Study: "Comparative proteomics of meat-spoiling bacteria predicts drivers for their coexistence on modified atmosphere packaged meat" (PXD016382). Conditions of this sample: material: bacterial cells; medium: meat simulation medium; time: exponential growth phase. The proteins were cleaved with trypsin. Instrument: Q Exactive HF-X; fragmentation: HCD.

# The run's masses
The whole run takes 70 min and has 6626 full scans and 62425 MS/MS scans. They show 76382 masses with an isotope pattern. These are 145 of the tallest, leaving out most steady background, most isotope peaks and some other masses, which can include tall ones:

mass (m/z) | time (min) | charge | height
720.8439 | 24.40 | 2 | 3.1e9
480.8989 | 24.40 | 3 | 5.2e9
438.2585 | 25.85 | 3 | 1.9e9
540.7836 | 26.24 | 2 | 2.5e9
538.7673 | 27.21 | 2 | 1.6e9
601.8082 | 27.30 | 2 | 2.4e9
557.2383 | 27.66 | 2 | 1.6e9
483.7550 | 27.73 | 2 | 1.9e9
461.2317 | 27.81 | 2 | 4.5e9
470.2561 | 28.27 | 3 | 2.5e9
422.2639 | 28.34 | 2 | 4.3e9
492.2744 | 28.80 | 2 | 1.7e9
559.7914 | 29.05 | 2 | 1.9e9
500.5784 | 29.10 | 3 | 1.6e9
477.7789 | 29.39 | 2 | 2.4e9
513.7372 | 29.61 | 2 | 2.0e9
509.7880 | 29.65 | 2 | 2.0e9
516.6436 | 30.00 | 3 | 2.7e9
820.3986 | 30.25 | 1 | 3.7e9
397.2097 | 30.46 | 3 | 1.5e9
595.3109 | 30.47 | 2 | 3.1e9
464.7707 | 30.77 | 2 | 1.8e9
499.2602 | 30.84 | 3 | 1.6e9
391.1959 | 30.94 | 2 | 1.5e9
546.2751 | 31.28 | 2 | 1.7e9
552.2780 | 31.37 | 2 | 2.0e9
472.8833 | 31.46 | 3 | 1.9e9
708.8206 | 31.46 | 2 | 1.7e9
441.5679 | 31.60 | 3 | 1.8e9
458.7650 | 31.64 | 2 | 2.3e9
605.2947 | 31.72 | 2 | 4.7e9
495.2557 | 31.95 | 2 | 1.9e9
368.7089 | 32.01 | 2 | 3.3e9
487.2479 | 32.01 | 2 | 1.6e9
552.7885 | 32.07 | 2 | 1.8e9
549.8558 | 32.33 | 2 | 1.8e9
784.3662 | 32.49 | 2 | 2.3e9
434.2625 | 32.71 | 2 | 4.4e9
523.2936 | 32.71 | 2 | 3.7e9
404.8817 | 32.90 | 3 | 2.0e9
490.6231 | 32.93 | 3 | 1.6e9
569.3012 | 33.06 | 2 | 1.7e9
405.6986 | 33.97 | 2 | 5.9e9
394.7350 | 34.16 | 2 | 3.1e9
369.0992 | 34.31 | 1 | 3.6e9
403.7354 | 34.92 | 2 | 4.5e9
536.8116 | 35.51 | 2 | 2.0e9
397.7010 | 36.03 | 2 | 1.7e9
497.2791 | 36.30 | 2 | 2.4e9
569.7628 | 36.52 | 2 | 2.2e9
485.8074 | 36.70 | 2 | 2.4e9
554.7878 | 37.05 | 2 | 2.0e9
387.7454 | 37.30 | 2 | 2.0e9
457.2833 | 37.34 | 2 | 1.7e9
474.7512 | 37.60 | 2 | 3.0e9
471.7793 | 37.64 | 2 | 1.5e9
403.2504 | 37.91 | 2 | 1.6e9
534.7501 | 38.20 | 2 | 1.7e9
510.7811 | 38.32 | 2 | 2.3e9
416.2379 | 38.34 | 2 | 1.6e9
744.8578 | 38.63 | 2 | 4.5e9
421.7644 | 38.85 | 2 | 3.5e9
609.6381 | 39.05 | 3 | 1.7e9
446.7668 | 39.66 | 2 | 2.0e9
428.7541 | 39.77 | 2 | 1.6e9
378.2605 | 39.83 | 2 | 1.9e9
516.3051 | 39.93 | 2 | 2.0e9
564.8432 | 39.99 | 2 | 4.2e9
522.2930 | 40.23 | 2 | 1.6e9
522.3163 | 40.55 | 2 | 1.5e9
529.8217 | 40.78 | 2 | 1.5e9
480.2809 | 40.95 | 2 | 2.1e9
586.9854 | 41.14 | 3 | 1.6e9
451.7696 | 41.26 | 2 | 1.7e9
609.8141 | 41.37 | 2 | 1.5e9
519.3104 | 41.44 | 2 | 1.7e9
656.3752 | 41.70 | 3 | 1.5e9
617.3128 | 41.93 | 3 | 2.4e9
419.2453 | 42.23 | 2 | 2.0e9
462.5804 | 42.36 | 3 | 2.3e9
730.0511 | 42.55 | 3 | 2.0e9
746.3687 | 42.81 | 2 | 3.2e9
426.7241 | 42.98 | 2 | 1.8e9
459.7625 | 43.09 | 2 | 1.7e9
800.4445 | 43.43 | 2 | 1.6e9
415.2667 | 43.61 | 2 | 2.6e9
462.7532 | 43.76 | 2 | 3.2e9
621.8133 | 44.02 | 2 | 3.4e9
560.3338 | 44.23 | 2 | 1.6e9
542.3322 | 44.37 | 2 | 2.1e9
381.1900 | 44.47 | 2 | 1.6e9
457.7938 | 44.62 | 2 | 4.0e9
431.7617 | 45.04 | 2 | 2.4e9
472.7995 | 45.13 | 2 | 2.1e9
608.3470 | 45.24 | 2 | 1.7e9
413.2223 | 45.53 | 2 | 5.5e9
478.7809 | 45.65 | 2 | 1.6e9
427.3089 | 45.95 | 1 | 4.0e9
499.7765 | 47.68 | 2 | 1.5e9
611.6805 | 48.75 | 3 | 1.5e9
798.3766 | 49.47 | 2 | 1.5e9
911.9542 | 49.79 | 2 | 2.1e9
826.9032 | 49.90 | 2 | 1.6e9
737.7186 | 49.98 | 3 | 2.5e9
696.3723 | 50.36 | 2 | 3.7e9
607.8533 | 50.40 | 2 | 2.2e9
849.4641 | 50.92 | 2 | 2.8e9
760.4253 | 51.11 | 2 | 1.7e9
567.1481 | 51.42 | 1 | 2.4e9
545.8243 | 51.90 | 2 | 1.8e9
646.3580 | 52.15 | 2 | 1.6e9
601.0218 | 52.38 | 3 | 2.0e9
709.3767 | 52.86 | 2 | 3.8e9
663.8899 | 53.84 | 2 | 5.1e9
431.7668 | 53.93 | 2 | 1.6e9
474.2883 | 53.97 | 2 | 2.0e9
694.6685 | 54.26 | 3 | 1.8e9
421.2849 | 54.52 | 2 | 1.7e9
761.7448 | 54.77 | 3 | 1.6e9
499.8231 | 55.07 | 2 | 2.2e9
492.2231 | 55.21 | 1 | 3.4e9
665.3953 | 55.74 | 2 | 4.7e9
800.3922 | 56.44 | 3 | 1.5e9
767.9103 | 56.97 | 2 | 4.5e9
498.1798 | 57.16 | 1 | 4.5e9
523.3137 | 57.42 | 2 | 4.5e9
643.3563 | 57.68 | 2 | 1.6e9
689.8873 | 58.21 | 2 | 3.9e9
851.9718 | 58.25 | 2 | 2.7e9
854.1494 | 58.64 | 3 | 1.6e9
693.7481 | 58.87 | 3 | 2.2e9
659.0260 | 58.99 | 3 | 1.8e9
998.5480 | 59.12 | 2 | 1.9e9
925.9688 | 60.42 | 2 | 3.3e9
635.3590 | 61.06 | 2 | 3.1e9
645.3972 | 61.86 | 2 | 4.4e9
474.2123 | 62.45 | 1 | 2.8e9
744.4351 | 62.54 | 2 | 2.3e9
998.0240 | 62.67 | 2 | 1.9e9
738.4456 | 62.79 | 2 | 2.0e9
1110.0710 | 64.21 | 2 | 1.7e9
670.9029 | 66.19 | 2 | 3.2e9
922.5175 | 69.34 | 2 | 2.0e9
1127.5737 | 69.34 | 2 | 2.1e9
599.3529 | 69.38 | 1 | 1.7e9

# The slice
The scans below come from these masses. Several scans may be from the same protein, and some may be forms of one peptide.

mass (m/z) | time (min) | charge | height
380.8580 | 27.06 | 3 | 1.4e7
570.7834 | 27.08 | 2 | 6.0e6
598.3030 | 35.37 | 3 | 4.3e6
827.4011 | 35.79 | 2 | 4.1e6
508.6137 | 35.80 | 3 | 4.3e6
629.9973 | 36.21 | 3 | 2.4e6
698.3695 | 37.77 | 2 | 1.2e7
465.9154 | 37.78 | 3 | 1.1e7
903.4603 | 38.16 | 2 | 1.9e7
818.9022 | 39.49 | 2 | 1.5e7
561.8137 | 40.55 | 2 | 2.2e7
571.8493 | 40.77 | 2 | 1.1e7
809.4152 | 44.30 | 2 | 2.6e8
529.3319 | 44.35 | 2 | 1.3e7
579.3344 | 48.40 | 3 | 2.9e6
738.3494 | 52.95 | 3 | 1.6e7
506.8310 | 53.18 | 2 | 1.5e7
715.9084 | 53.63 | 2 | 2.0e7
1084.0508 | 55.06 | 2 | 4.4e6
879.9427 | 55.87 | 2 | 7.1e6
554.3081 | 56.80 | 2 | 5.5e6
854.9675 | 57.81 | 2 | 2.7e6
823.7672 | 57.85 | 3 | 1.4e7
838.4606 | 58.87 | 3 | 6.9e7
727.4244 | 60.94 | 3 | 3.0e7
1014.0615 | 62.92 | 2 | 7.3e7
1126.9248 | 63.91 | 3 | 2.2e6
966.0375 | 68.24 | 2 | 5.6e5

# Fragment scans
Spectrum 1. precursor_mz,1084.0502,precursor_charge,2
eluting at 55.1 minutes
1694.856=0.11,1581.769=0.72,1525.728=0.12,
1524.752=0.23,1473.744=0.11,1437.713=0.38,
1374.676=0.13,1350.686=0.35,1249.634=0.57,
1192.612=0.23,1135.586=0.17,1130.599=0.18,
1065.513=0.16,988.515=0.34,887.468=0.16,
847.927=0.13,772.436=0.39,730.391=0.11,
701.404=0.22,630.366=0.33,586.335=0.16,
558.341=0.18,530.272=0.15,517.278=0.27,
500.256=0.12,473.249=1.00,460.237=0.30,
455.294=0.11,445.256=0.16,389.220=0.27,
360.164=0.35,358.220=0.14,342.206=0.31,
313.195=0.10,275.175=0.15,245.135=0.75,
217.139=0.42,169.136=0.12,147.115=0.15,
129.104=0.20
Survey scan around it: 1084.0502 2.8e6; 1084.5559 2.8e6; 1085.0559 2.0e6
Top candidate: IMLDIGSSTGGFTDAALQNGAK
Posterior probability: 0.99
From: TlyA family RNA methyltransferase (RAK27_06620, A0AAW9JPD8)
Interpreted peaks: 129.104 -> y1-H2O | 147.115 -> y1 | 217.139 -> a2 | 245.135 -> b2 | 275.175 -> y3 | 342.206 -> int LDI | 358.220 -> b3 | 360.164 -> int MLD | 389.220 -> y4 | 445.256 -> a4 | 473.249 -> b4 | 500.256 -> y5-NH3 | 517.278 -> y5 | 558.341 -> a5 | 586.335 -> b5 | 630.366 -> y6 | 701.404 -> y7 | 730.391 -> b7 | 772.436 -> y8 | 847.927 -> y18^2+ | 887.468 -> y9 | 988.515 -> y10 | 1135.586 -> y11 | 1192.612 -> y12 | 1249.634 -> y13 | 1350.686 -> y14 | 1437.713 -> y15 | 1524.752 -> y16 | 1581.769 -> y17 | 1694.856 -> y18

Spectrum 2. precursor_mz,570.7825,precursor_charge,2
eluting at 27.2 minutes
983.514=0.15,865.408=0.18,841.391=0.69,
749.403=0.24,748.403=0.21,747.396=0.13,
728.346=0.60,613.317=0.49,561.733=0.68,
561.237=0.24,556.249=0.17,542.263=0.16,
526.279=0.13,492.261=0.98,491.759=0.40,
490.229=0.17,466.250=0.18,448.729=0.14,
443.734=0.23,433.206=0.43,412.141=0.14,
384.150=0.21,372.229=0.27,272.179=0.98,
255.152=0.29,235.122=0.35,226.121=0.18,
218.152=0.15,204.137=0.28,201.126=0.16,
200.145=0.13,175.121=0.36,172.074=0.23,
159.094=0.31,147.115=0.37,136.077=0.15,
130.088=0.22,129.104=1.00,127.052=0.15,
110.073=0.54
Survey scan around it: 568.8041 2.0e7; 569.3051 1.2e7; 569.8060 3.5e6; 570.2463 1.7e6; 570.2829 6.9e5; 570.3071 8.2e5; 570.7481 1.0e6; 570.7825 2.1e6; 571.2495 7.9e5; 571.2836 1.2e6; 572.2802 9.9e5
Top candidate: WIADEHQNK
Posterior probability: 0.90
From: Ribosomal RNA small subunit methyltransferase E (RAK27_05045, A0AAW9JQZ2)
Interpreted peaks: 110.073 -> imm(H) | 130.088 -> y1-NH3 | 147.115 -> y1 | 159.094 -> imm(W) | 272.179 -> a2 | 526.279 -> y4 | 841.391 -> y7

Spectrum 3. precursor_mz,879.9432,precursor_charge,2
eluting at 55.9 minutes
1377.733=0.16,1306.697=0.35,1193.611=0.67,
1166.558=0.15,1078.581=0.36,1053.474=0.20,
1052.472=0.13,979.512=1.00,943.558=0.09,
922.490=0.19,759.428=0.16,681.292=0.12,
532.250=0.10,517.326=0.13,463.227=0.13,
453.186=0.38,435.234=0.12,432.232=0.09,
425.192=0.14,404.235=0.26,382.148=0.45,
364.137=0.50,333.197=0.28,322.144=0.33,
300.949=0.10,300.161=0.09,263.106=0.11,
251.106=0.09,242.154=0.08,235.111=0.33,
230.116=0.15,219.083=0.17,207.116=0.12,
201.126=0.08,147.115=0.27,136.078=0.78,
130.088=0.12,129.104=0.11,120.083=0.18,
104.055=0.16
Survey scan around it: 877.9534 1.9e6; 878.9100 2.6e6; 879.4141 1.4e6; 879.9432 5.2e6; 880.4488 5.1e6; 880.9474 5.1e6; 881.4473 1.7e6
Top candidate: MSYALDVGYNQLAWK
Posterior probability: 0.99
From: TlyA family RNA methyltransferase (RAK27_06620, A0AAW9JPD8)
Interpreted peaks: 104.055 -> imm(M) | 129.104 -> y1-H2O | 130.088 -> y1-NH3 | 136.078 -> imm(Y) | 147.115 -> y1 | 207.116 -> int YA-CO | 219.083 -> b2 | 235.111 -> int YA | 242.154 -> int QL | 251.106 -> int SY | 300.161 -> int ALD | 322.144 -> int SYA | 333.197 -> y2 | 364.137 -> b3-H2O | 382.148 -> b3 | 404.235 -> y3 | 425.192 -> a4 | 453.186 -> b4 | 463.227 -> int YALD | 759.428 -> y6 | 922.490 -> y7 | 979.512 -> y8 | 1078.581 -> y9 | 1193.611 -> y10 | 1306.697 -> y11 | 1377.733 -> y12

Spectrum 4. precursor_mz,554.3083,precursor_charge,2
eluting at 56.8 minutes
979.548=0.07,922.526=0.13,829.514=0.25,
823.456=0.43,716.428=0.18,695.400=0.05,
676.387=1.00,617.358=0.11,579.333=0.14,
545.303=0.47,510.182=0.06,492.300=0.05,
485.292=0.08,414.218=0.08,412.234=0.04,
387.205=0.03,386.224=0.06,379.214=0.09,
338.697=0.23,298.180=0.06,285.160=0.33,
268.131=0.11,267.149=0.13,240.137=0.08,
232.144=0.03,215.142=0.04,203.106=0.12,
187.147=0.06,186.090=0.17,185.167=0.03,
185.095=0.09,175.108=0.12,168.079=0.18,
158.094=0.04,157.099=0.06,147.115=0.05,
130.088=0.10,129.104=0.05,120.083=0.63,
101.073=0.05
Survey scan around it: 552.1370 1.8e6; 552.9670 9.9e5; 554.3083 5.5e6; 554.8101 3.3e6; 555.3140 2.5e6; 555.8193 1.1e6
Top candidate: QGVFPSIFGR
Posterior probability: 0.99
From: Arginine-ornithine antiporter (arcD, A0AAW9K157)
Interpreted peaks: 101.073 -> a1 | 120.083 -> imm(F) | 129.104 -> int GV-CO | 157.099 -> int GV | 158.094 -> a2 | 168.079 -> b2-H2O | 185.095 -> int PS | 186.090 -> b2 | 232.144 -> y2 | 267.149 -> b3-H2O | 268.131 -> b3-NH3 | 285.160 -> b3 | 298.180 -> int PSI | 338.697 -> y6^2+ | 379.214 -> y3 | 412.234 -> y7^2+ | 414.218 -> b4-H2O | 492.300 -> y4 | 545.303 -> parent-H2O^2+ | 579.333 -> y5 | 676.387 -> y6 | 823.456 -> y7 | 922.526 -> y8 | 979.548 -> y9

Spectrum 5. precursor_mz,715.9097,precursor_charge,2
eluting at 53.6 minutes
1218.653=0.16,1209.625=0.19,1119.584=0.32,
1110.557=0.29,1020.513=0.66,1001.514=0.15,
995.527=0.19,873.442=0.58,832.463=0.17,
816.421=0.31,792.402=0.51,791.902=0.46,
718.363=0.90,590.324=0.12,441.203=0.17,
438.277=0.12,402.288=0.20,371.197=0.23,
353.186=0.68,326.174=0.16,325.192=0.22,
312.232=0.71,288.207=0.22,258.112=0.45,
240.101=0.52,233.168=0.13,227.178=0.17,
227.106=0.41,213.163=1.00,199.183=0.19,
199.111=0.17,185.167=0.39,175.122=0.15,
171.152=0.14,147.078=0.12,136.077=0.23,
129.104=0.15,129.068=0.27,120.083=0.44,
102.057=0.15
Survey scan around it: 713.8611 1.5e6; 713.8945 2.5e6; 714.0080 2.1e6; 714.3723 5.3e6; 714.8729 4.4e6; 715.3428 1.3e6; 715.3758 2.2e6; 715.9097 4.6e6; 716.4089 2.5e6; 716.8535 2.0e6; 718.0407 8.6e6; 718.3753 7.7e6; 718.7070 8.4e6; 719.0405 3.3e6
Top candidate: VLVVFGPEGGLSEK
Posterior probability: 0.90
From: Ribosomal RNA small subunit methyltransferase E (RAK27_05045, A0AAW9JQZ2)
Interpreted peaks: 102.057 -> imm(E) | 120.083 -> imm(F) | 129.104 -> y1-H2O | 185.167 -> a2 | 213.163 -> b2 | 312.232 -> b3 | 590.324 -> y6 | 816.421 -> y8 | 873.442 -> y9 | 1020.513 -> y10 | 1119.584 -> y11 | 1218.653 -> y12

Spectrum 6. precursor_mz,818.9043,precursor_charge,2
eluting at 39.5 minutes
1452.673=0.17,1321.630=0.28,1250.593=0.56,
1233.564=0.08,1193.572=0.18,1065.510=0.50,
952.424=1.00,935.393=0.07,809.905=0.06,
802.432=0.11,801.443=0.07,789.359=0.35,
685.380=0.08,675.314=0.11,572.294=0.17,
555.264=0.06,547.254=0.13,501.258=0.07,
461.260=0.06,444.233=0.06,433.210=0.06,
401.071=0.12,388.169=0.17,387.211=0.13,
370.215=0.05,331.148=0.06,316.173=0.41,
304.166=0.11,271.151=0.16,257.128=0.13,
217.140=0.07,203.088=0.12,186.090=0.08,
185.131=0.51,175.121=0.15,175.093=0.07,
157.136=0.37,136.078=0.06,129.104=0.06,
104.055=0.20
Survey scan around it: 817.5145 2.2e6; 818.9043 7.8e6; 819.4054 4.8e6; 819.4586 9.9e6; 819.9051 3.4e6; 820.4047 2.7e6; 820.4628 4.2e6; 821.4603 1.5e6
Top candidate: AIMAGQIYNQNEER
Posterior probability: 0.99
From: TlyA family RNA methyltransferase (RAK27_06620, A0AAW9JPD8)
Interpreted peaks: 104.055 -> imm(M) | 136.078 -> imm(Y) | 157.136 -> a2 | 175.093 -> int MA-CO | 175.121 -> y1 | 185.131 -> b2 | 186.090 -> int GQ | 203.088 -> int MA | 257.128 -> int AGQ | 304.166 -> y2 | 316.173 -> b3 | 370.215 -> int AGQI | 387.211 -> b4 | 388.169 -> int MAGQ | 433.210 -> y3 | 444.233 -> b5 | 547.254 -> y4 | 555.264 -> b6-NH3 | 572.294 -> b6 | 675.314 -> y5 | 685.380 -> b7 | 789.359 -> y6 | 935.393 -> y7-NH3 | 952.424 -> y7 | 1065.510 -> y8 | 1193.572 -> y9 | 1233.564 -> y10-NH3 | 1250.593 -> y10 | 1321.630 -> y11 | 1452.673 -> y12

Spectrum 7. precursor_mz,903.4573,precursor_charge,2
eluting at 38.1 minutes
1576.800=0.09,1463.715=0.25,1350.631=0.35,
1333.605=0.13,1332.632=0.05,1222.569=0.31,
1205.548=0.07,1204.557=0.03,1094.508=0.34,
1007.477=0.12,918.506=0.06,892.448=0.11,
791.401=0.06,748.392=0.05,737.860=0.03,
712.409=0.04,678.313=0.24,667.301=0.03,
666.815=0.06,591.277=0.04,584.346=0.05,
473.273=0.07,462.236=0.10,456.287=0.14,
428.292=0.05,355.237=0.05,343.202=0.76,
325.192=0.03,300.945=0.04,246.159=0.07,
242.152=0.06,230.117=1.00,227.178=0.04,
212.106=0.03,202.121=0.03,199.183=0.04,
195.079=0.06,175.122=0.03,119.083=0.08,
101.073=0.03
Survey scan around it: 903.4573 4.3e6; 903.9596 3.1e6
Top candidate: TQIIQQSDTISESEAR
Posterior probability: 0.99
From: DUF5590 domain-containing protein (RAK27_17655, A0AAW9K3X5)
Interpreted peaks: 101.073 -> imm(Q) | 175.122 -> y1 | 199.183 -> int II-CO | 202.121 -> a2 | 212.106 -> b2-H2O | 227.178 -> int II | 230.117 -> b2 | 242.152 -> int QI | 246.159 -> y2 | 325.192 -> b3-H2O | 343.202 -> b3 | 355.237 -> int QII | 428.292 -> a4 | 456.287 -> b4 | 462.236 -> y4 | 584.346 -> b5 | 591.277 -> y5 | 666.815 -> y12-H2O^2+ | 667.301 -> y12-NH3^2+ | 678.313 -> y6 | 712.409 -> b6 | 791.401 -> y7 | 892.448 -> y8 | 1007.477 -> y9 | 1094.508 -> y10 | 1204.557 -> y11-H2O | 1205.548 -> y11-NH3 | 1222.569 -> y11 | 1333.605 -> y12-NH3 | 1350.631 -> y12 | 1463.715 -> y13 | 1576.800 -> y14

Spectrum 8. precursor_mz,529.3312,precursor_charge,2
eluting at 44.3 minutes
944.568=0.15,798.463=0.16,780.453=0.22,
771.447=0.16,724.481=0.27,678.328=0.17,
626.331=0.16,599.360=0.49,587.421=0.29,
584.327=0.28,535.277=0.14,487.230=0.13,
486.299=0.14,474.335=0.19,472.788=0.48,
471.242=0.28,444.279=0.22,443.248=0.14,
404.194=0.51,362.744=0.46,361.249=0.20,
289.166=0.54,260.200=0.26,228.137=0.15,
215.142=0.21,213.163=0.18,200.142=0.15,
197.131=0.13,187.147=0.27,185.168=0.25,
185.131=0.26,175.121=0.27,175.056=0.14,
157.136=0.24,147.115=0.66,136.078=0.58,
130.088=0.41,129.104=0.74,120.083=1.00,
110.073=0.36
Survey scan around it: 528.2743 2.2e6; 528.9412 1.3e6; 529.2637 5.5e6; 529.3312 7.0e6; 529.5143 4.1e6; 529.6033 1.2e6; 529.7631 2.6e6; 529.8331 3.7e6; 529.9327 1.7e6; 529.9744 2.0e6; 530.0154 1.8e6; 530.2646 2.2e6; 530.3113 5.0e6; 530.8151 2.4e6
Top candidate: LGYHIITLK
Posterior probability: 0.99
From: DUF5590 domain-containing protein (RAK27_17655, A0AAW9K3X5)
Interpreted peaks: 110.073 -> imm(H) | 129.104 -> y1-H2O | 130.088 -> y1-NH3 | 136.078 -> imm(Y) | 147.115 -> y1 | 187.147 -> int IT-CO | 197.131 -> int IT-H2O | 215.142 -> int IT | 260.200 -> y2 | 361.249 -> y3 | 362.744 -> y6^2+ | 443.248 -> a4 | 444.279 -> y7^2+ | 471.242 -> b4 | 472.788 -> y8^2+ | 474.335 -> y4 | 584.327 -> b5 | 587.421 -> y5 | 724.481 -> y6 | 780.453 -> b7-H2O | 798.463 -> b7 | 944.568 -> y8

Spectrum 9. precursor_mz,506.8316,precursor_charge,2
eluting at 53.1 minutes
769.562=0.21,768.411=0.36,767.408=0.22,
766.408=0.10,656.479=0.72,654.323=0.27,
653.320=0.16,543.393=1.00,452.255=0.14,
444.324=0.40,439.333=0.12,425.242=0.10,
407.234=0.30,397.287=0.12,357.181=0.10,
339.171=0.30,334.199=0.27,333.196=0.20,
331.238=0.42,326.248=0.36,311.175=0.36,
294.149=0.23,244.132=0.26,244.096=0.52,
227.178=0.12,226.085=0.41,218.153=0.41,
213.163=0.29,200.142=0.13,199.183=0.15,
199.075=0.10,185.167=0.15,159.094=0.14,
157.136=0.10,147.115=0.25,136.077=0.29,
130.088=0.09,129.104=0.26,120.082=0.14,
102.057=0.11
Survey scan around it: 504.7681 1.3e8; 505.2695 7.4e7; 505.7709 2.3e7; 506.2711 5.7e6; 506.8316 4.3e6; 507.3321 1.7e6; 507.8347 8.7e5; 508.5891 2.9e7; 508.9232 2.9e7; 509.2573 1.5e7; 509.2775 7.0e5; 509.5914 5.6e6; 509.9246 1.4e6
Top candidate: ENIIVIIAK
Posterior probability: 0.99
From: DUF5590 domain-containing protein (RAK27_17655, A0AAW9K3X5)
Interpreted peaks: 102.057 -> a1 | 129.104 -> y1-H2O | 130.088 -> y1-NH3 | 147.115 -> y1 | 185.167 -> int IV-CO | 199.183 -> int II-CO | 200.142 -> y2-H2O | 213.163 -> int IV | 218.153 -> y2 | 226.085 -> b2-H2O | 227.178 -> int II | 244.096 -> b2 | 326.248 -> int IIV | 331.238 -> y3 | 339.171 -> b3-H2O | 357.181 -> b3 | 397.287 -> int VIIA | 439.333 -> int IIVI | 444.324 -> y4 | 452.255 -> b4-H2O | 543.393 -> y5 | 656.479 -> y6 | 769.562 -> y7

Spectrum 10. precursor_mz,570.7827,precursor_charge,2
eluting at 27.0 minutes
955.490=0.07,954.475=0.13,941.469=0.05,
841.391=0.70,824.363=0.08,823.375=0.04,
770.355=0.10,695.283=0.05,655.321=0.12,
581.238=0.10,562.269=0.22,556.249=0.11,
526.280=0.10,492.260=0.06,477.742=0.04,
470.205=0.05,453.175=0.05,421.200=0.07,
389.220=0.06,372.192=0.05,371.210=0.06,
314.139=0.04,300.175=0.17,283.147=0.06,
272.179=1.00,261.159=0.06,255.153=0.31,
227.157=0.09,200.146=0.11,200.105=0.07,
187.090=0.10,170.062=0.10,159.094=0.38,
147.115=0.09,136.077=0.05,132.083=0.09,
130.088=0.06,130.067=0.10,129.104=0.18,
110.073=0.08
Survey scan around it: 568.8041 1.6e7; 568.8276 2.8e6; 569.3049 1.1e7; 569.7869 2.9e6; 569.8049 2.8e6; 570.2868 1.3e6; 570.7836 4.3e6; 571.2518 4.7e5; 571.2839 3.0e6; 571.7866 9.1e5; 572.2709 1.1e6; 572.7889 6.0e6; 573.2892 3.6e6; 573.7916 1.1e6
The same precursor as scan 2 and at about the same time. The peaks in common include that scan's y1, y4 and y7.
Top candidate: WIADEHQNK
Posterior probability: 0.99
From: Ribosomal RNA small subunit methyltransferase E (RAK27_05045, A0AAW9JQZ2)
Interpreted peaks: 110.073 -> imm(H) | 129.104 -> y1-H2O | 130.088 -> y1-NH3 | 147.115 -> y1 | 159.094 -> imm(W) | 261.159 -> y2 | 272.179 -> a2 | 300.175 -> b2 | 371.210 -> b3 | 372.192 -> y3-NH3 | 389.220 -> y3 | 421.200 -> y7^2+ | 453.175 -> int ADEH | 477.742 -> y8^2+ | 526.280 -> y4 | 562.269 -> parent-NH3^2+ | 655.321 -> y5 | 770.355 -> y6 | 823.375 -> y7-H2O | 824.363 -> y7-NH3 | 841.391 -> y7 | 954.475 -> y8

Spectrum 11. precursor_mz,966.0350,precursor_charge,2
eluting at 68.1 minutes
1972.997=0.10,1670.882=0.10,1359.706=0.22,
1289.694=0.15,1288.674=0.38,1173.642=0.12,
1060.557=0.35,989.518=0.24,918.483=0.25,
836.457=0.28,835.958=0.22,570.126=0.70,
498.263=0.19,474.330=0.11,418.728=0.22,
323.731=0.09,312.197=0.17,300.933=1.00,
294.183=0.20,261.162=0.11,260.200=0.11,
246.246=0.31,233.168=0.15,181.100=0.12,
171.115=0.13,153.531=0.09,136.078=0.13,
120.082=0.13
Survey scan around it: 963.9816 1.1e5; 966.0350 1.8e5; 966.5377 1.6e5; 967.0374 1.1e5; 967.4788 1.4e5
Top candidate: LFPTIADLAAAEEDTLLK
Posterior probability: 0.99
From: Adenine DNA glycosylase (mutY, A0AAW9K2V3)
Interpreted peaks: 120.082 -> imm(F) | 233.168 -> a2 | 260.200 -> y2 | 261.162 -> b2 | 474.330 -> y4 | 835.958 -> y16^2+ | 836.457 -> y16^2+ M+1 | 918.483 -> y8 | 989.518 -> y9 | 1060.557 -> y10 | 1173.642 -> y11 | 1288.674 -> y12 | 1359.706 -> y13 | 1670.882 -> y16

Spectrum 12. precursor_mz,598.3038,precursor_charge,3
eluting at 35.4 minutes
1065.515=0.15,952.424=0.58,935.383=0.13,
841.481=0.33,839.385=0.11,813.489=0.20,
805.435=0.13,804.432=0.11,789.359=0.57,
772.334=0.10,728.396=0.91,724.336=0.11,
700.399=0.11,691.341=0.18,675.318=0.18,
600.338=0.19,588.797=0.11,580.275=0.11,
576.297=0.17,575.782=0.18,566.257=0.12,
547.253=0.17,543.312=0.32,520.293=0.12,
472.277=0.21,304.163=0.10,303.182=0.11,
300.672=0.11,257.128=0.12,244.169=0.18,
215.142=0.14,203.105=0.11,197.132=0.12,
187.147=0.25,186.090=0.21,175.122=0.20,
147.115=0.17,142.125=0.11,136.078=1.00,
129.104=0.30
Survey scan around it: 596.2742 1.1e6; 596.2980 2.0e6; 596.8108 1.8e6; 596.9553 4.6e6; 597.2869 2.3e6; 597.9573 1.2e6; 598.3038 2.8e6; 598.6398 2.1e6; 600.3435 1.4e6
Relative to scan 6, the neutral mass is about 156.10 Da heavier. Shared peaks include that scan's y1, y2, y4, y5, y6, y7 and y8. Shifted by that mass: scan 6's b3 to 472.277 (b4 here), b4 to 543.312 (b5 here), b5 to 600.338 (b6 here), b6 to 728.396 (b7 here), b7 to 841.481 (b8 here).
Top candidate: RAIMAGQIYNQNEER
Posterior probability: 0.99
From: TlyA family RNA methyltransferase (RAK27_06620, A0AAW9JPD8)
Interpreted peaks: 136.078 -> imm(Y) | 175.122 -> y1 | 186.090 -> int GQ | 257.128 -> int AGQ | 300.672 -> b6^2+ | 304.163 -> y2 | 472.277 -> b4 | 543.312 -> b5 | 547.253 -> y4 | 600.338 -> b6 | 675.318 -> y5 | 700.399 -> a7 | 728.396 -> b7 | 772.334 -> y6-NH3 | 789.359 -> y6 | 813.489 -> a8 | 841.481 -> b8 | 952.424 -> y7 | 1065.515 -> y8

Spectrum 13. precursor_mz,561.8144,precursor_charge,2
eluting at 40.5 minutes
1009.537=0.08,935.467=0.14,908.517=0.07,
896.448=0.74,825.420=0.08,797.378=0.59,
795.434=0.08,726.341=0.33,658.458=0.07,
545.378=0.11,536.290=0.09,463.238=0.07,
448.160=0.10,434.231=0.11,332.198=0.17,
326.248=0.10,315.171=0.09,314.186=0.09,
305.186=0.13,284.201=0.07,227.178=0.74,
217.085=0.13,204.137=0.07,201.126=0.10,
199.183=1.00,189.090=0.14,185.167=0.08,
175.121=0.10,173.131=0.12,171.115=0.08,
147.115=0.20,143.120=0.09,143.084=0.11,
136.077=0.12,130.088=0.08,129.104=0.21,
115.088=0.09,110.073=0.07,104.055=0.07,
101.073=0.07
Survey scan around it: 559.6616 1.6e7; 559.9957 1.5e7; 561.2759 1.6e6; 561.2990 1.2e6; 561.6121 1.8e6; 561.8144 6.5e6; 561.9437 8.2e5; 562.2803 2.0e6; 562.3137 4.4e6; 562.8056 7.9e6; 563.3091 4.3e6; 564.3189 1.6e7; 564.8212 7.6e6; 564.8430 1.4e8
Top candidate: LLVAYEESAK
Posterior probability: 0.99
From: Ribosomal RNA small subunit methyltransferase E (RAK27_05045, A0AAW9JQZ2)
Interpreted peaks: 129.104 -> y1-H2O | 130.088 -> y1-NH3 | 136.077 -> imm(Y) | 143.120 -> int VA-CO | 147.115 -> y1 | 171.115 -> int VA | 189.090 -> int ES-CO | 199.183 -> a2 | 201.126 -> y2-NH3 | 217.085 -> int ES | 227.178 -> b2 | 284.201 -> int LVA | 305.186 -> y3 | 326.248 -> b3 | 434.231 -> y4 | 726.341 -> y6 | 797.378 -> y7 | 896.448 -> y8 | 1009.537 -> y9

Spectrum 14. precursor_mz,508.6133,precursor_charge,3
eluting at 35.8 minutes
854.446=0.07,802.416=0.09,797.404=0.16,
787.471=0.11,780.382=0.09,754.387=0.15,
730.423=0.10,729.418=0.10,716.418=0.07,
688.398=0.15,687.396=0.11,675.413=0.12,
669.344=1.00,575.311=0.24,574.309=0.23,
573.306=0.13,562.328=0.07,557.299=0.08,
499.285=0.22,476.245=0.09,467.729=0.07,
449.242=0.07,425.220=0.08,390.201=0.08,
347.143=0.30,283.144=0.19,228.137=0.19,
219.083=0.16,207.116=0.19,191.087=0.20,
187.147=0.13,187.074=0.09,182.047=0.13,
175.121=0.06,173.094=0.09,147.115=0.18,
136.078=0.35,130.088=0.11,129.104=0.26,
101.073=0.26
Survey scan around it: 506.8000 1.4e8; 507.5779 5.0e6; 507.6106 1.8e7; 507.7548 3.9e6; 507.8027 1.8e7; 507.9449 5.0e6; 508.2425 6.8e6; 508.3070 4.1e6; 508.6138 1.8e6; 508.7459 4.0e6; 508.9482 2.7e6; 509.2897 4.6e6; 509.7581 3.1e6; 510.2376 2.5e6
Top candidate: KEAVEIAEEHAGLK
Posterior probability: 0.60
Other possibilities: something unlisted, probability 0.40
From: DUF5590 domain-containing protein (RAK27_17655, A0AAW9K3X5), if the peptide is right
Interpreted peaks: 130.088 -> y1-NH3 | 147.115 -> y1 | 557.299 -> b5 | 854.446 -> y8

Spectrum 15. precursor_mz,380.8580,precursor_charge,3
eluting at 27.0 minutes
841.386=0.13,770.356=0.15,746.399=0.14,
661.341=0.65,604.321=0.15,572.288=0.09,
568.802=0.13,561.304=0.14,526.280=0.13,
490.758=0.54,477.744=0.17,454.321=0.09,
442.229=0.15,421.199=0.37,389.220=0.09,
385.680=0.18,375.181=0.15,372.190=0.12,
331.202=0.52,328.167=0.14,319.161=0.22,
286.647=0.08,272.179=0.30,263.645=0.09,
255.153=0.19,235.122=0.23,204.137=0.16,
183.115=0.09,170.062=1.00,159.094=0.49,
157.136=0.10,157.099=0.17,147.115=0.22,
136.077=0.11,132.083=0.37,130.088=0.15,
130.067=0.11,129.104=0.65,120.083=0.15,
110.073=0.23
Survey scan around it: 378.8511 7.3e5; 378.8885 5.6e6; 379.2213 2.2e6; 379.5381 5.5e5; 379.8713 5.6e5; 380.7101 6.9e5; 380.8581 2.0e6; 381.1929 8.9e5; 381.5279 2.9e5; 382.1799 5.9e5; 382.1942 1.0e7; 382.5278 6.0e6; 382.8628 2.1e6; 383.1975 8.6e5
The same neutral mass as scan 10, in a different charge state and at about the same time. Shared peaks include scan 10's y1, y3, y4, y6, y7, y7^2+ and y8^2+.
Top candidate: WIADEHQNK
Posterior probability: 0.99
From: Ribosomal RNA small subunit methyltransferase E (RAK27_05045, A0AAW9JQZ2)
Interpreted peaks: 110.073 -> imm(H) | 129.104 -> y1-H2O | 130.088 -> y1-NH3 | 147.115 -> y1 | 159.094 -> imm(W) | 263.645 -> y4^2+ | 272.179 -> a2 | 319.161 -> y5-H2O^2+ | 328.167 -> y5^2+ | 372.190 -> y3-NH3 | 375.181 -> parent-NH3^3+ | 385.680 -> y6^2+ | 389.220 -> y3 | 421.199 -> y7^2+ | 477.744 -> y8^2+ | 526.280 -> y4 | 770.356 -> y6 | 841.386 -> y7

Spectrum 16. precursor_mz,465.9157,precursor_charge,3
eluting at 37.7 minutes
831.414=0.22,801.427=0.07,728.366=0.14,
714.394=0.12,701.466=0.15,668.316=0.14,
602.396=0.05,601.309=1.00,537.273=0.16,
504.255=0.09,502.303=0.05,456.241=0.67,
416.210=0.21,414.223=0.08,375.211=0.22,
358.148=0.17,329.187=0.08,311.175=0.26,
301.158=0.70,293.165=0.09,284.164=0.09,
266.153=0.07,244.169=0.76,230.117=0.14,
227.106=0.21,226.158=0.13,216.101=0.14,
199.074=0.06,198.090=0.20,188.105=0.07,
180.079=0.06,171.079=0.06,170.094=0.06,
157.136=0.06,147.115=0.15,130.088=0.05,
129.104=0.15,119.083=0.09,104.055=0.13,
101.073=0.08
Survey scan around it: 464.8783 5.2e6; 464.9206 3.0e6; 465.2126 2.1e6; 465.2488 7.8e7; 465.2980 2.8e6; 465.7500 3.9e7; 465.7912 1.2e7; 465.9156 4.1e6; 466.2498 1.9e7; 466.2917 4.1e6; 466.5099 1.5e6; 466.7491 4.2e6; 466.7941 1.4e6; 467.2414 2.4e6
Top candidate: EAVEIAEEHAGLK
Posterior probability: 0.60
Other possibilities: something unlisted, probability 0.40
From: DUF5590 domain-containing protein (RAK27_17655, A0AAW9K3X5), if the peptide is right
Interpreted peaks: 130.088 -> y1-NH3 | 147.115 -> y1

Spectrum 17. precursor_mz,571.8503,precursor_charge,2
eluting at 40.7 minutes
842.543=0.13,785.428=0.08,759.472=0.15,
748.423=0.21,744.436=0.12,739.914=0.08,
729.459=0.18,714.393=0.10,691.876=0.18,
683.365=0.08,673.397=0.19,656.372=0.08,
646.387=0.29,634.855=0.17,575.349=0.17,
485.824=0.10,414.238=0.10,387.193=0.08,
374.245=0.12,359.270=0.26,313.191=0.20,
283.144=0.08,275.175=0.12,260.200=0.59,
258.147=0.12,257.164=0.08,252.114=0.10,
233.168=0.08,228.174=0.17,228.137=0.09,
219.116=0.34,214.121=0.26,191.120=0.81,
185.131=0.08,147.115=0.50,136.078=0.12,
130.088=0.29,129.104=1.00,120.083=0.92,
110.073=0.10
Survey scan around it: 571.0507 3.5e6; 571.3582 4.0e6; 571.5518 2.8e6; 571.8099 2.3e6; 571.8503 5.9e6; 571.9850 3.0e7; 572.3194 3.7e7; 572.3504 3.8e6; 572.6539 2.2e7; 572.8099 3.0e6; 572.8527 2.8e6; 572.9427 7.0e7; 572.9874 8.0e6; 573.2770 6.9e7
Top candidate: GDKLELIVQK
Posterior probability: 0.99
From: Ribosomal RNA small subunit methyltransferase E (RAK27_05045, A0AAW9JQZ2)
Interpreted peaks: 129.104 -> y1-H2O | 130.088 -> y1-NH3 | 147.115 -> y1 | 257.164 -> y2-H2O | 258.147 -> y2-NH3 | 275.175 -> y2 | 283.144 -> b3-H2O | 374.245 -> y3 | 414.238 -> b4 | 485.824 -> y8^2+ | 656.372 -> b6 | 729.459 -> y6 | 842.543 -> y7
Apparently also in the isolation window: AFINHDKELASEVIK [z=3] - 219.116 -> b2 | 260.200 -> y2 | 359.270 -> y3 | 575.349 -> y5 | 646.387 -> y6 | 759.472 -> y7

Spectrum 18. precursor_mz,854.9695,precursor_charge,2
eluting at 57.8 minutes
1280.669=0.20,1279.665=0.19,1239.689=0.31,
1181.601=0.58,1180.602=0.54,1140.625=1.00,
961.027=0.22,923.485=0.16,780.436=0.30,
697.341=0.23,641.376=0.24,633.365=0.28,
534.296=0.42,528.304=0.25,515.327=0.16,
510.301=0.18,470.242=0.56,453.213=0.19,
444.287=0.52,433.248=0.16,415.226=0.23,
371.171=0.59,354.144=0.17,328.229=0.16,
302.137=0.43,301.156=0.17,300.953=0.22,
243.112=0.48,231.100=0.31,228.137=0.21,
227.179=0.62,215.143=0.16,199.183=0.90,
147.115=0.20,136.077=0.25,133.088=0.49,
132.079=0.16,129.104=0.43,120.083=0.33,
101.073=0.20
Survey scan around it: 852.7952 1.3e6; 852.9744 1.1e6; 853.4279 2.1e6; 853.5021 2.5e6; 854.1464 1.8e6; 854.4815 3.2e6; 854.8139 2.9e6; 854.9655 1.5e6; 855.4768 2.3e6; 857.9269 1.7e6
Top candidate: NQQVVPFYFAAPISK
Posterior probability: 0.99
From: 3-dehydroquinate synthase N-terminal domain-containing protein (RAK27_17520, A0AAW9JXV6)
Interpreted peaks: 101.073 -> imm(Q) | 120.083 -> imm(F) | 129.104 -> y1-H2O | 136.077 -> imm(Y) | 147.115 -> y1 | 243.112 -> b2 | 354.144 -> b3-NH3 | 371.171 -> b3 | 444.287 -> y4 | 453.213 -> b4-NH3 | 470.242 -> b4 | 515.327 -> y5 | 697.341 -> int PFYFAA | 1140.625 -> y10 | 1239.689 -> y11
Apparently also in the isolation window: LLTEALGDKVQLVGDDLFVTNTAK [z=3] - 227.179 -> b2 | 328.229 -> b3 | 433.248 -> y4 | 534.296 -> y5 | 633.365 -> y6 | 780.436 -> y7 | 1180.602 -> y11 | 1279.665 -> y12

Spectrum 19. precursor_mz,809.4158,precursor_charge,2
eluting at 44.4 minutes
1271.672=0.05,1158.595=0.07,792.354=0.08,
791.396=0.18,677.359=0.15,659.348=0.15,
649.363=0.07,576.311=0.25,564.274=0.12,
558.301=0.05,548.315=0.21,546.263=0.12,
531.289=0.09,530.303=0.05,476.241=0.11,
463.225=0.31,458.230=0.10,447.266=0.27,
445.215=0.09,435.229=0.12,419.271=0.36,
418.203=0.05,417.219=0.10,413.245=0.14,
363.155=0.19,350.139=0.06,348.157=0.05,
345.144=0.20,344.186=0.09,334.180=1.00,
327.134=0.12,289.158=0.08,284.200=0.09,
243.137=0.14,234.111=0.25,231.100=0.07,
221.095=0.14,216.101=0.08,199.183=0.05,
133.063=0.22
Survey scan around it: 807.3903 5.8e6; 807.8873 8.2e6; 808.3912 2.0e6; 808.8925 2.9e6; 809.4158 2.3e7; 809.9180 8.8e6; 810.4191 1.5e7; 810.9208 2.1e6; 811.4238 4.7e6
Top candidate: unassigned

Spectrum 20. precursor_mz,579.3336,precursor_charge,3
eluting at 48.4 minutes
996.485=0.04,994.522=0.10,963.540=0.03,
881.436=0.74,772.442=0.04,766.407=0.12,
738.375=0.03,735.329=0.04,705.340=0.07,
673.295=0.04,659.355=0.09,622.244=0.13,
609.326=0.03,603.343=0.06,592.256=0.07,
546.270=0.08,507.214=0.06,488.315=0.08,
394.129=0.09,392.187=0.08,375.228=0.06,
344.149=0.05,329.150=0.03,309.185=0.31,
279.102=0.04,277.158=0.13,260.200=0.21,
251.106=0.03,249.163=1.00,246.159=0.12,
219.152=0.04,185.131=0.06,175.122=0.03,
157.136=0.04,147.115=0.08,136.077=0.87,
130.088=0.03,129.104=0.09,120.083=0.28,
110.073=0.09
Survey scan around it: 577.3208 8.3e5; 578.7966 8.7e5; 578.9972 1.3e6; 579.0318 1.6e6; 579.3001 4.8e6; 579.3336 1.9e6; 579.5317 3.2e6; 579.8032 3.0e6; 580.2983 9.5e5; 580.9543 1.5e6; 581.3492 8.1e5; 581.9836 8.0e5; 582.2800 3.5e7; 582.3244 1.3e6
Top candidate: AKPVYYAGLLIQNER isolated at M+1
Posterior probability: 0.65
Other possibilities: something unlisted, probability 0.35
From: Adenine DNA glycosylase (mutY, A0AAW9K2V3), if the peptide is right
Interpreted peaks: 136.077 -> imm(Y) | 175.122 -> y1 | 546.270 -> y4 | 659.355 -> y5 | 772.442 -> y6 | 963.540 -> b9

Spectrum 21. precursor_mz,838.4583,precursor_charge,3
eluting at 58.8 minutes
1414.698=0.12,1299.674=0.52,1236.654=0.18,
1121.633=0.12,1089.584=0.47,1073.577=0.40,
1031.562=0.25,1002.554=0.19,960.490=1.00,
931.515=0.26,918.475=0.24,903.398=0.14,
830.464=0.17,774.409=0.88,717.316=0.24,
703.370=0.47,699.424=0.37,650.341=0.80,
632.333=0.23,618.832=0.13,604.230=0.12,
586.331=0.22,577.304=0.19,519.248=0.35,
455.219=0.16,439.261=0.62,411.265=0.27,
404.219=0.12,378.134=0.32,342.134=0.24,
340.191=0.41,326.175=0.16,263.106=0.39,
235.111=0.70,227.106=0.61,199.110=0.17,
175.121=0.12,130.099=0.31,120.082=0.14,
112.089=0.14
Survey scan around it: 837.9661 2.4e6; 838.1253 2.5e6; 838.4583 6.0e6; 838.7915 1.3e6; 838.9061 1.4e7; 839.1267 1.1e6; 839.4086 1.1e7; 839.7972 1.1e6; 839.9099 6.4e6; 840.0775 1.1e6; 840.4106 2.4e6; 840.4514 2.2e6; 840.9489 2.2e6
Top candidate: LNDKLPETIETQVLNNLSVESR isolated at M+1
Posterior probability: 0.55
Other possibilities: something unlisted, probability 0.45
From: Adenine DNA glycosylase (mutY, A0AAW9K2V3), if the peptide is right
Interpreted peaks: 112.089 -> imm(R-NH3) | 175.121 -> y1 | 577.304 -> y5 | 618.832 -> b11-H2O^2+ | 918.475 -> y8 | 1031.562 -> y9 | 1236.654 -> b11-H2O

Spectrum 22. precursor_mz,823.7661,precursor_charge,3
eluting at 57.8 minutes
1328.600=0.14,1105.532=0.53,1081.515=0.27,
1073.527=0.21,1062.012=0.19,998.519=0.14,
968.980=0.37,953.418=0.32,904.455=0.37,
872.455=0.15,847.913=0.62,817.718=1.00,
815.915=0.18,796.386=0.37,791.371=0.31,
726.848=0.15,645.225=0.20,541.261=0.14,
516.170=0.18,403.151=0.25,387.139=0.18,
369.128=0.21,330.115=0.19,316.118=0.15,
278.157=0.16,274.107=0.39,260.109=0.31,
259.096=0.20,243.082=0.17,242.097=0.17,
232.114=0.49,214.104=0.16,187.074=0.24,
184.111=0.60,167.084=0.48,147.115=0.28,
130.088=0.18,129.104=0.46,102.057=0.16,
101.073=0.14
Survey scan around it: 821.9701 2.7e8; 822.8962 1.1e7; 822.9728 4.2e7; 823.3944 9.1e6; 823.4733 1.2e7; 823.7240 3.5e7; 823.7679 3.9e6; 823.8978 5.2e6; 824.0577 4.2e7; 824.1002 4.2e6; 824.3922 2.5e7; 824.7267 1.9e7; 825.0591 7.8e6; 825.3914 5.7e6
Top candidate: TTGTIAYTVNIDHTLASAYDTLK
Posterior probability: 0.60
Other possibilities: something unlisted, probability 0.40
From: TlyA family RNA methyltransferase (RAK27_06620, A0AAW9JPD8), if the peptide is right
Interpreted peaks: 130.088 -> y1-NH3 | 147.115 -> y1 | 872.455 -> y16-H2O^2+ | 998.519 -> y18^2+ | 1105.532 -> b21^2+

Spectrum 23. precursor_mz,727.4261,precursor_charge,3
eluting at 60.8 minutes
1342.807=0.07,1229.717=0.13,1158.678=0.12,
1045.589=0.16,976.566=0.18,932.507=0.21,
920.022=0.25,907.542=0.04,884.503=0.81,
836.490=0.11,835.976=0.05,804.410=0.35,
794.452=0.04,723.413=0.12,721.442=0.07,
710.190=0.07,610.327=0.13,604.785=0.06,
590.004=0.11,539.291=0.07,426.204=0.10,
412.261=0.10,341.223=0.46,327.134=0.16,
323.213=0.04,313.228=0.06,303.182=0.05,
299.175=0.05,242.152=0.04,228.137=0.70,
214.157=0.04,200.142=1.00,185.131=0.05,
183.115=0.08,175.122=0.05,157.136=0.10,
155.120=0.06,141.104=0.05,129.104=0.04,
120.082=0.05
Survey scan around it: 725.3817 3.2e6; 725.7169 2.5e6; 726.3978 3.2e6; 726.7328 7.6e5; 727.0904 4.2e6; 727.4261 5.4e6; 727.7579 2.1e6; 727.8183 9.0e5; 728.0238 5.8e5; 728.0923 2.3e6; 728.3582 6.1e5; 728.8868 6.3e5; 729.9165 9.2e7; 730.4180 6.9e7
Top candidate: NILAPGGDVLALIKPQFEAGR isolated at M+1
Posterior probability: 0.99
From: TlyA family RNA methyltransferase (RAK27_06620, A0AAW9JPD8)
Interpreted peaks: 120.082 -> imm(F) | 157.136 -> int LA-CO | 175.122 -> y1 | 185.131 -> int LA | 200.142 -> a2 | 228.137 -> b2 | 303.182 -> y3 | 313.228 -> a3 | 323.213 -> b3-H2O | 327.134 -> int PGGD | 341.223 -> b3 | 412.261 -> b4 | 426.204 -> int PGGDV | 539.291 -> int PGGDVL | 721.442 -> y13^2+ | 804.410 -> y7 | 835.976 -> y16^2+ | 884.503 -> y17^2+ | 920.022 -> y18^2+ | 932.507 -> y8 | 976.566 -> y19^2+ | 1045.589 -> y9 | 1158.678 -> y10 | 1229.717 -> y11 | 1342.807 -> y12

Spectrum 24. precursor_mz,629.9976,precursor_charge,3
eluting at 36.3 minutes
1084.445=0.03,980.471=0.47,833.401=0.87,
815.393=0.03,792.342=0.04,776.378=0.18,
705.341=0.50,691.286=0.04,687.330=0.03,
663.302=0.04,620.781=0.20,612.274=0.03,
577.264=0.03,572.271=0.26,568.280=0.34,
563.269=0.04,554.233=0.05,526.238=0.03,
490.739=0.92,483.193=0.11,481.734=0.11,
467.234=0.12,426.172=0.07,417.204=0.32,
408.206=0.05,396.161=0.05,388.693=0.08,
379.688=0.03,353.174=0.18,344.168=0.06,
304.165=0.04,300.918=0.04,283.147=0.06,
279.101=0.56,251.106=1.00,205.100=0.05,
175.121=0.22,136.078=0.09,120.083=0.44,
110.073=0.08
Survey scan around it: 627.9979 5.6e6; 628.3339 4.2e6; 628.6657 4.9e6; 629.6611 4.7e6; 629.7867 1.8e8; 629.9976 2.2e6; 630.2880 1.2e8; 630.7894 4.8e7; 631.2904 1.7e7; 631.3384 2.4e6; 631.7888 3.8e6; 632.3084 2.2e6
Top candidate: no peptide assigned

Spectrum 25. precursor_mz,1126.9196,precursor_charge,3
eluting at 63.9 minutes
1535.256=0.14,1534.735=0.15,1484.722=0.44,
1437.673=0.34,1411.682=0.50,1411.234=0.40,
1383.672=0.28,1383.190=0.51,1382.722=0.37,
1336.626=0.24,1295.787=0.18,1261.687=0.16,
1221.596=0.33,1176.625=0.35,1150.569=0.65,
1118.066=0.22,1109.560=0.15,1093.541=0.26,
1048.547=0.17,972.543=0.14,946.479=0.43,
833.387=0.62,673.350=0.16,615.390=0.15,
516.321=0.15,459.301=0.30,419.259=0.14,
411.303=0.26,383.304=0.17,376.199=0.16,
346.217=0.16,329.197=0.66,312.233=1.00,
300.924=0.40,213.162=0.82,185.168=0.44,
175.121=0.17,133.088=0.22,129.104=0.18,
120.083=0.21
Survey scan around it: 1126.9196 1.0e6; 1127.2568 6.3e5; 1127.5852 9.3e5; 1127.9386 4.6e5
Top candidate: VLVVFGPEGGLSEKEISSLTDAGFIC(+57.02)C(+57.02)ALGPR
Posterior probability: 0.90
From: Ribosomal RNA small subunit methyltransferase E (RAK27_05045, A0AAW9JQZ2)
Interpreted peaks: 120.083 -> imm(F) | 175.121 -> y1 | 185.168 -> a2 | 213.162 -> b2 | 312.233 -> b3 | 329.197 -> y3 | 346.217 -> int VVF | 383.304 -> a4 | 411.303 -> b4 | 459.301 -> int LVVF | 615.390 -> b6 | 673.350 -> y6 | 833.387 -> y7 | 946.479 -> y8 | 1093.541 -> y9 | 1150.569 -> y10 | 1221.596 -> y11 | 1336.626 -> y12 | 1437.673 -> y13 | 1484.722 -> y28^2+

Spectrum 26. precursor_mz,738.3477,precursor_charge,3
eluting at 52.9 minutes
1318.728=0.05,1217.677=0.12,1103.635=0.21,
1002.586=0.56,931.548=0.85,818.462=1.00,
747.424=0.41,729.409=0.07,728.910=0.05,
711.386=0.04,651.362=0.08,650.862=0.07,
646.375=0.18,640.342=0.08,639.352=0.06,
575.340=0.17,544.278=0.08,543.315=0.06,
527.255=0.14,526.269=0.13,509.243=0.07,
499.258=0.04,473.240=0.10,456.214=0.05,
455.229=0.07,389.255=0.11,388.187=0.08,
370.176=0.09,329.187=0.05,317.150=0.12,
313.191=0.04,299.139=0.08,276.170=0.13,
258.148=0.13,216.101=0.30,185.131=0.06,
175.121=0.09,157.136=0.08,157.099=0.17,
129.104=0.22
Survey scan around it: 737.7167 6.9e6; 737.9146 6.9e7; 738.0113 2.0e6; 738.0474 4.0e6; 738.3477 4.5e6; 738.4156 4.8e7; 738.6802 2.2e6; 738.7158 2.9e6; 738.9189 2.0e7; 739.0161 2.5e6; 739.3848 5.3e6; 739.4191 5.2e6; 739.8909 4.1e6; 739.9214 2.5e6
Top candidate: no reliable match

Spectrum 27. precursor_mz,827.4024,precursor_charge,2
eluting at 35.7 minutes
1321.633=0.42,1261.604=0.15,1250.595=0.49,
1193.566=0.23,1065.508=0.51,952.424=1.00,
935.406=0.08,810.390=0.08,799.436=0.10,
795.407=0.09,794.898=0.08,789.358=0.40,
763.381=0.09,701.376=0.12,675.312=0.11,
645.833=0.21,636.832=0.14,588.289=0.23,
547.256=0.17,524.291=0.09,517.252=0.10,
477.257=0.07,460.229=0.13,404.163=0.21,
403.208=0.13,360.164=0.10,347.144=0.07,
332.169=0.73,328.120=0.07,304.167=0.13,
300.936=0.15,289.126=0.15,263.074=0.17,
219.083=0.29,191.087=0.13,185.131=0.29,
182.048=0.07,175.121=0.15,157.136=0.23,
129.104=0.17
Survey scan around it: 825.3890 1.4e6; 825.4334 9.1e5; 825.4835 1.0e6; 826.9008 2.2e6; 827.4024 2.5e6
Top candidate: AIM(+15.99)AGQIYNQNEER isolated at M+1
Posterior probability: 0.99
From: TlyA family RNA methyltransferase (RAK27_06620, A0AAW9JPD8)
Interpreted peaks: 157.136 -> a2 | 175.121 -> y1 | 185.131 -> b2 | 191.087 -> int M(+15.99)A-CO | 219.083 -> int M(+15.99)A | 304.167 -> y2 | 332.169 -> b3 | 403.208 -> b4 | 404.163 -> int M(+15.99)AGQ | 460.229 -> b5 | 524.291 -> b6-CH4SO | 547.256 -> y4 | 588.289 -> b6 | 675.312 -> y5 | 701.376 -> b7 | 789.358 -> y6 | 794.898 -> parent-CH4SO^2+ | 795.407 -> parent-CH4SO^2+ M+1 | 935.406 -> y7-NH3 | 952.424 -> y7 | 1065.508 -> y8 | 1193.566 -> y9 | 1250.595 -> y10 | 1321.633 -> y11

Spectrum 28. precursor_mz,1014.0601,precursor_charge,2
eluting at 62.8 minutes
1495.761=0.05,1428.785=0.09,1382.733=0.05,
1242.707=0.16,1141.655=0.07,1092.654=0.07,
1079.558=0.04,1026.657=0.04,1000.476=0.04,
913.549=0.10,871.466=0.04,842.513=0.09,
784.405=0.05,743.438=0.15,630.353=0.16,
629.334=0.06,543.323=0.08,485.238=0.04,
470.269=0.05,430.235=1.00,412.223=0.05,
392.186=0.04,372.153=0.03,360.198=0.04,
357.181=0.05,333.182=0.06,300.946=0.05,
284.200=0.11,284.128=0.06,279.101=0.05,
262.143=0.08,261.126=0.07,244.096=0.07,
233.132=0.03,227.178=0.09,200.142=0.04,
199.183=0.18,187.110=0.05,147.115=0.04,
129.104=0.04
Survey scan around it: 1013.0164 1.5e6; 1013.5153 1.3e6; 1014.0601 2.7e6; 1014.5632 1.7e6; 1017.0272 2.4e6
Top candidate: LIGADQWTDLAVLSIPADK isolated at M+1
Posterior probability: 0.90
From: Trypsin-like peptidase domain-containing protein (RAK27_14345, A0AAW9KCJ5)
Interpreted peaks: 129.104 -> y1-H2O | 147.115 -> y1 | 199.183 -> a2 | 227.178 -> b2 | 244.096 -> int DQ | 262.143 -> y2 | 284.128 -> int PAD | 284.200 -> b3 | 333.182 -> y3 | 357.181 -> int IGAD | 372.153 -> int GADQ | 412.223 -> y4-H2O | 430.235 -> y4 | 470.269 -> b5 | 543.323 -> y5 | 630.353 -> y6 | 743.438 -> y7 | 784.405 -> b7 | 842.513 -> y8 | 913.549 -> y9 | 1000.476 -> b9 | 1141.655 -> y11 | 1242.707 -> y12 | 1428.785 -> y13

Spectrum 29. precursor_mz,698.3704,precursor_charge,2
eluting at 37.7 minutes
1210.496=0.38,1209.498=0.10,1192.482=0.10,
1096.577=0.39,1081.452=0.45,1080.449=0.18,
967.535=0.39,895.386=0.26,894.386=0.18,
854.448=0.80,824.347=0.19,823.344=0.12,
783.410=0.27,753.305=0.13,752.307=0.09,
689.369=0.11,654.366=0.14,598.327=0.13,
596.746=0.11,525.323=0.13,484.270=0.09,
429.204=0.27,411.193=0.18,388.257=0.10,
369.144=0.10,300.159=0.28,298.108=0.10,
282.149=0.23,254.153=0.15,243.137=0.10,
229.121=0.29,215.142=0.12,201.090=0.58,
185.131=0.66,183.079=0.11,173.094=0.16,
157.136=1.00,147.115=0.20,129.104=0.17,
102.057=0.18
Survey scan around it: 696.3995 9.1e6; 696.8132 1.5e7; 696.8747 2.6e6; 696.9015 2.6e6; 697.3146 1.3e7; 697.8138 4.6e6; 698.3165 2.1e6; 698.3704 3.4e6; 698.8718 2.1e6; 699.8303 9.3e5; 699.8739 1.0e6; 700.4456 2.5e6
Top candidate: EAVEIAEEHAGLK
Posterior probability: 0.99
From: DUF5590 domain-containing protein (RAK27_17655, A0AAW9K3X5)
Interpreted peaks: 102.057 -> a1 | 129.104 -> y1-H2O | 147.115 -> y1 | 157.136 -> int IA-CO | 173.094 -> a2 | 183.079 -> b2-H2O | 185.131 -> int IA | 201.090 -> b2 | 215.142 -> int EI-CO | 229.121 -> int VE | 243.137 -> int EI | 282.149 -> b3-H2O | 300.159 -> b3 | 388.257 -> y4 | 411.193 -> b4-H2O | 429.204 -> b4 | 484.270 -> y9^2+ | 525.323 -> y5 | 598.327 -> y11^2+ | 654.366 -> y6 | 689.369 -> parent-H2O^2+ | 783.410 -> y7 | 854.448 -> y8 | 967.535 -> y9 | 1096.577 -> y10

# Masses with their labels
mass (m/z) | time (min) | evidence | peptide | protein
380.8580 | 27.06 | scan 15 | WIADEHQNK | Ribosomal RNA small subunit methyltransferase E (A0AAW9JQZ2)
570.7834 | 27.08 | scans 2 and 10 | WIADEHQNK | Ribosomal RNA small subunit methyltransferase E (A0AAW9JQZ2)
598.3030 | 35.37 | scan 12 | RAIMAGQIYNQNEER | TlyA family RNA methyltransferase (A0AAW9JPD8)
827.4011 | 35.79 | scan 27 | AIM(+15.99)AGQIYNQNEER isolated at M+1 | TlyA family RNA methyltransferase (A0AAW9JPD8)
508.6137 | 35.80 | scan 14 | KEAVEIAEEHAGLK (uncertain) | DUF5590 domain-containing protein (A0AAW9K3X5), if the peptide is right
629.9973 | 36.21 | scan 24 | unknown | -
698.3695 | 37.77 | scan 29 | EAVEIAEEHAGLK | DUF5590 domain-containing protein (A0AAW9K3X5)
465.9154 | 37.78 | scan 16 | EAVEIAEEHAGLK (uncertain) | DUF5590 domain-containing protein (A0AAW9K3X5), if the peptide is right
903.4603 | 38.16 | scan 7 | TQIIQQSDTISESEAR | DUF5590 domain-containing protein (A0AAW9K3X5)
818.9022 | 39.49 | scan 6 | AIMAGQIYNQNEER | TlyA family RNA methyltransferase (A0AAW9JPD8)
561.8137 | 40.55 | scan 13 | LLVAYEESAK | Ribosomal RNA small subunit methyltransferase E (A0AAW9JQZ2)
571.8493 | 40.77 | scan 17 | GDKLELIVQK | Ribosomal RNA small subunit methyltransferase E (A0AAW9JQZ2)
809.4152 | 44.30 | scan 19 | unknown | -
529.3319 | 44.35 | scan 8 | LGYHIITLK | DUF5590 domain-containing protein (A0AAW9K3X5)
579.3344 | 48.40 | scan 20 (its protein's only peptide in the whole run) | AKPVYYAGLLIQNER isolated at M+1 (uncertain) | mutY, if the peptide is right (rests on one peptide)
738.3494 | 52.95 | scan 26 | unknown | -
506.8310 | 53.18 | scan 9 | ENIIVIIAK | DUF5590 domain-containing protein (A0AAW9K3X5)
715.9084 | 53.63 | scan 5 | VLVVFGPEGGLSEK | Ribosomal RNA small subunit methyltransferase E (A0AAW9JQZ2)
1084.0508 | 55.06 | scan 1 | IMLDIGSSTGGFTDAALQNGAK | TlyA family RNA methyltransferase (A0AAW9JPD8)
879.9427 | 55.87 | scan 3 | MSYALDVGYNQLAWK | TlyA family RNA methyltransferase (A0AAW9JPD8)
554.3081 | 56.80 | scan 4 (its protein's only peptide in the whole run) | QGVFPSIFGR | arcD (rests on one peptide)
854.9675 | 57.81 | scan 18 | NQQVVPFYFAAPISK | 3-dehydroquinate synthase N-terminal domain-containing protein (A0AAW9JXV6)
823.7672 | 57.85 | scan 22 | TTGTIAYTVNIDHTLASAYDTLK (uncertain) | TlyA family RNA methyltransferase (A0AAW9JPD8), if the peptide is right
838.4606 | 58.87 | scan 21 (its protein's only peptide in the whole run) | LNDKLPETIETQVLNNLSVESR isolated at M+1 (uncertain) | mutY, if the peptide is right (rests on one peptide)
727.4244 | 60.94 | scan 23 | NILAPGGDVLALIKPQFEAGR isolated at M+1 | TlyA family RNA methyltransferase (A0AAW9JPD8)
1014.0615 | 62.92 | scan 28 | LIGADQWTDLAVLSIPADK isolated at M+1 | Trypsin-like peptidase domain-containing protein (A0AAW9KCJ5)
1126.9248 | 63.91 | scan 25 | VLVVFGPEGGLSEKEISSLTDAGFIC(+57.02)C(+57.02)ALGPR | Ribosomal RNA small subunit methyltransferase E (A0AAW9JQZ2)
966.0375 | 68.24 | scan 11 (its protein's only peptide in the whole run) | LFPTIADLAAAEEDTLLK | mutY (rests on one peptide)

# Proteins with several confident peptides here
- Scans 1, 3, 6, 12, 23 and 27: 5 peptides of TlyA family RNA methyltransferase (RAK27_06620, A0AAW9JPD8). These scans cover residues 24-38, 84-120 and 169-189 of its 273 residues. Scan 22 may belong here too.
- Scans 2, 5, 10, 13, 15, 17 and 25: 5 peptides of Ribosomal RNA small subunit methyltransferase E (RAK27_05045, A0AAW9JQZ2). These scans cover residues 66-74, 89-98, 169-178 and 198-229 of its 254 residues.
- Scans 7, 8, 9 and 29: 4 peptides of DUF5590 domain-containing protein (RAK27_17655, A0AAW9K3X5). These scans cover residues 37-49, 74-82, 87-102 and 139-147 of its 158 residues. Scans 14 and 16 may belong here too.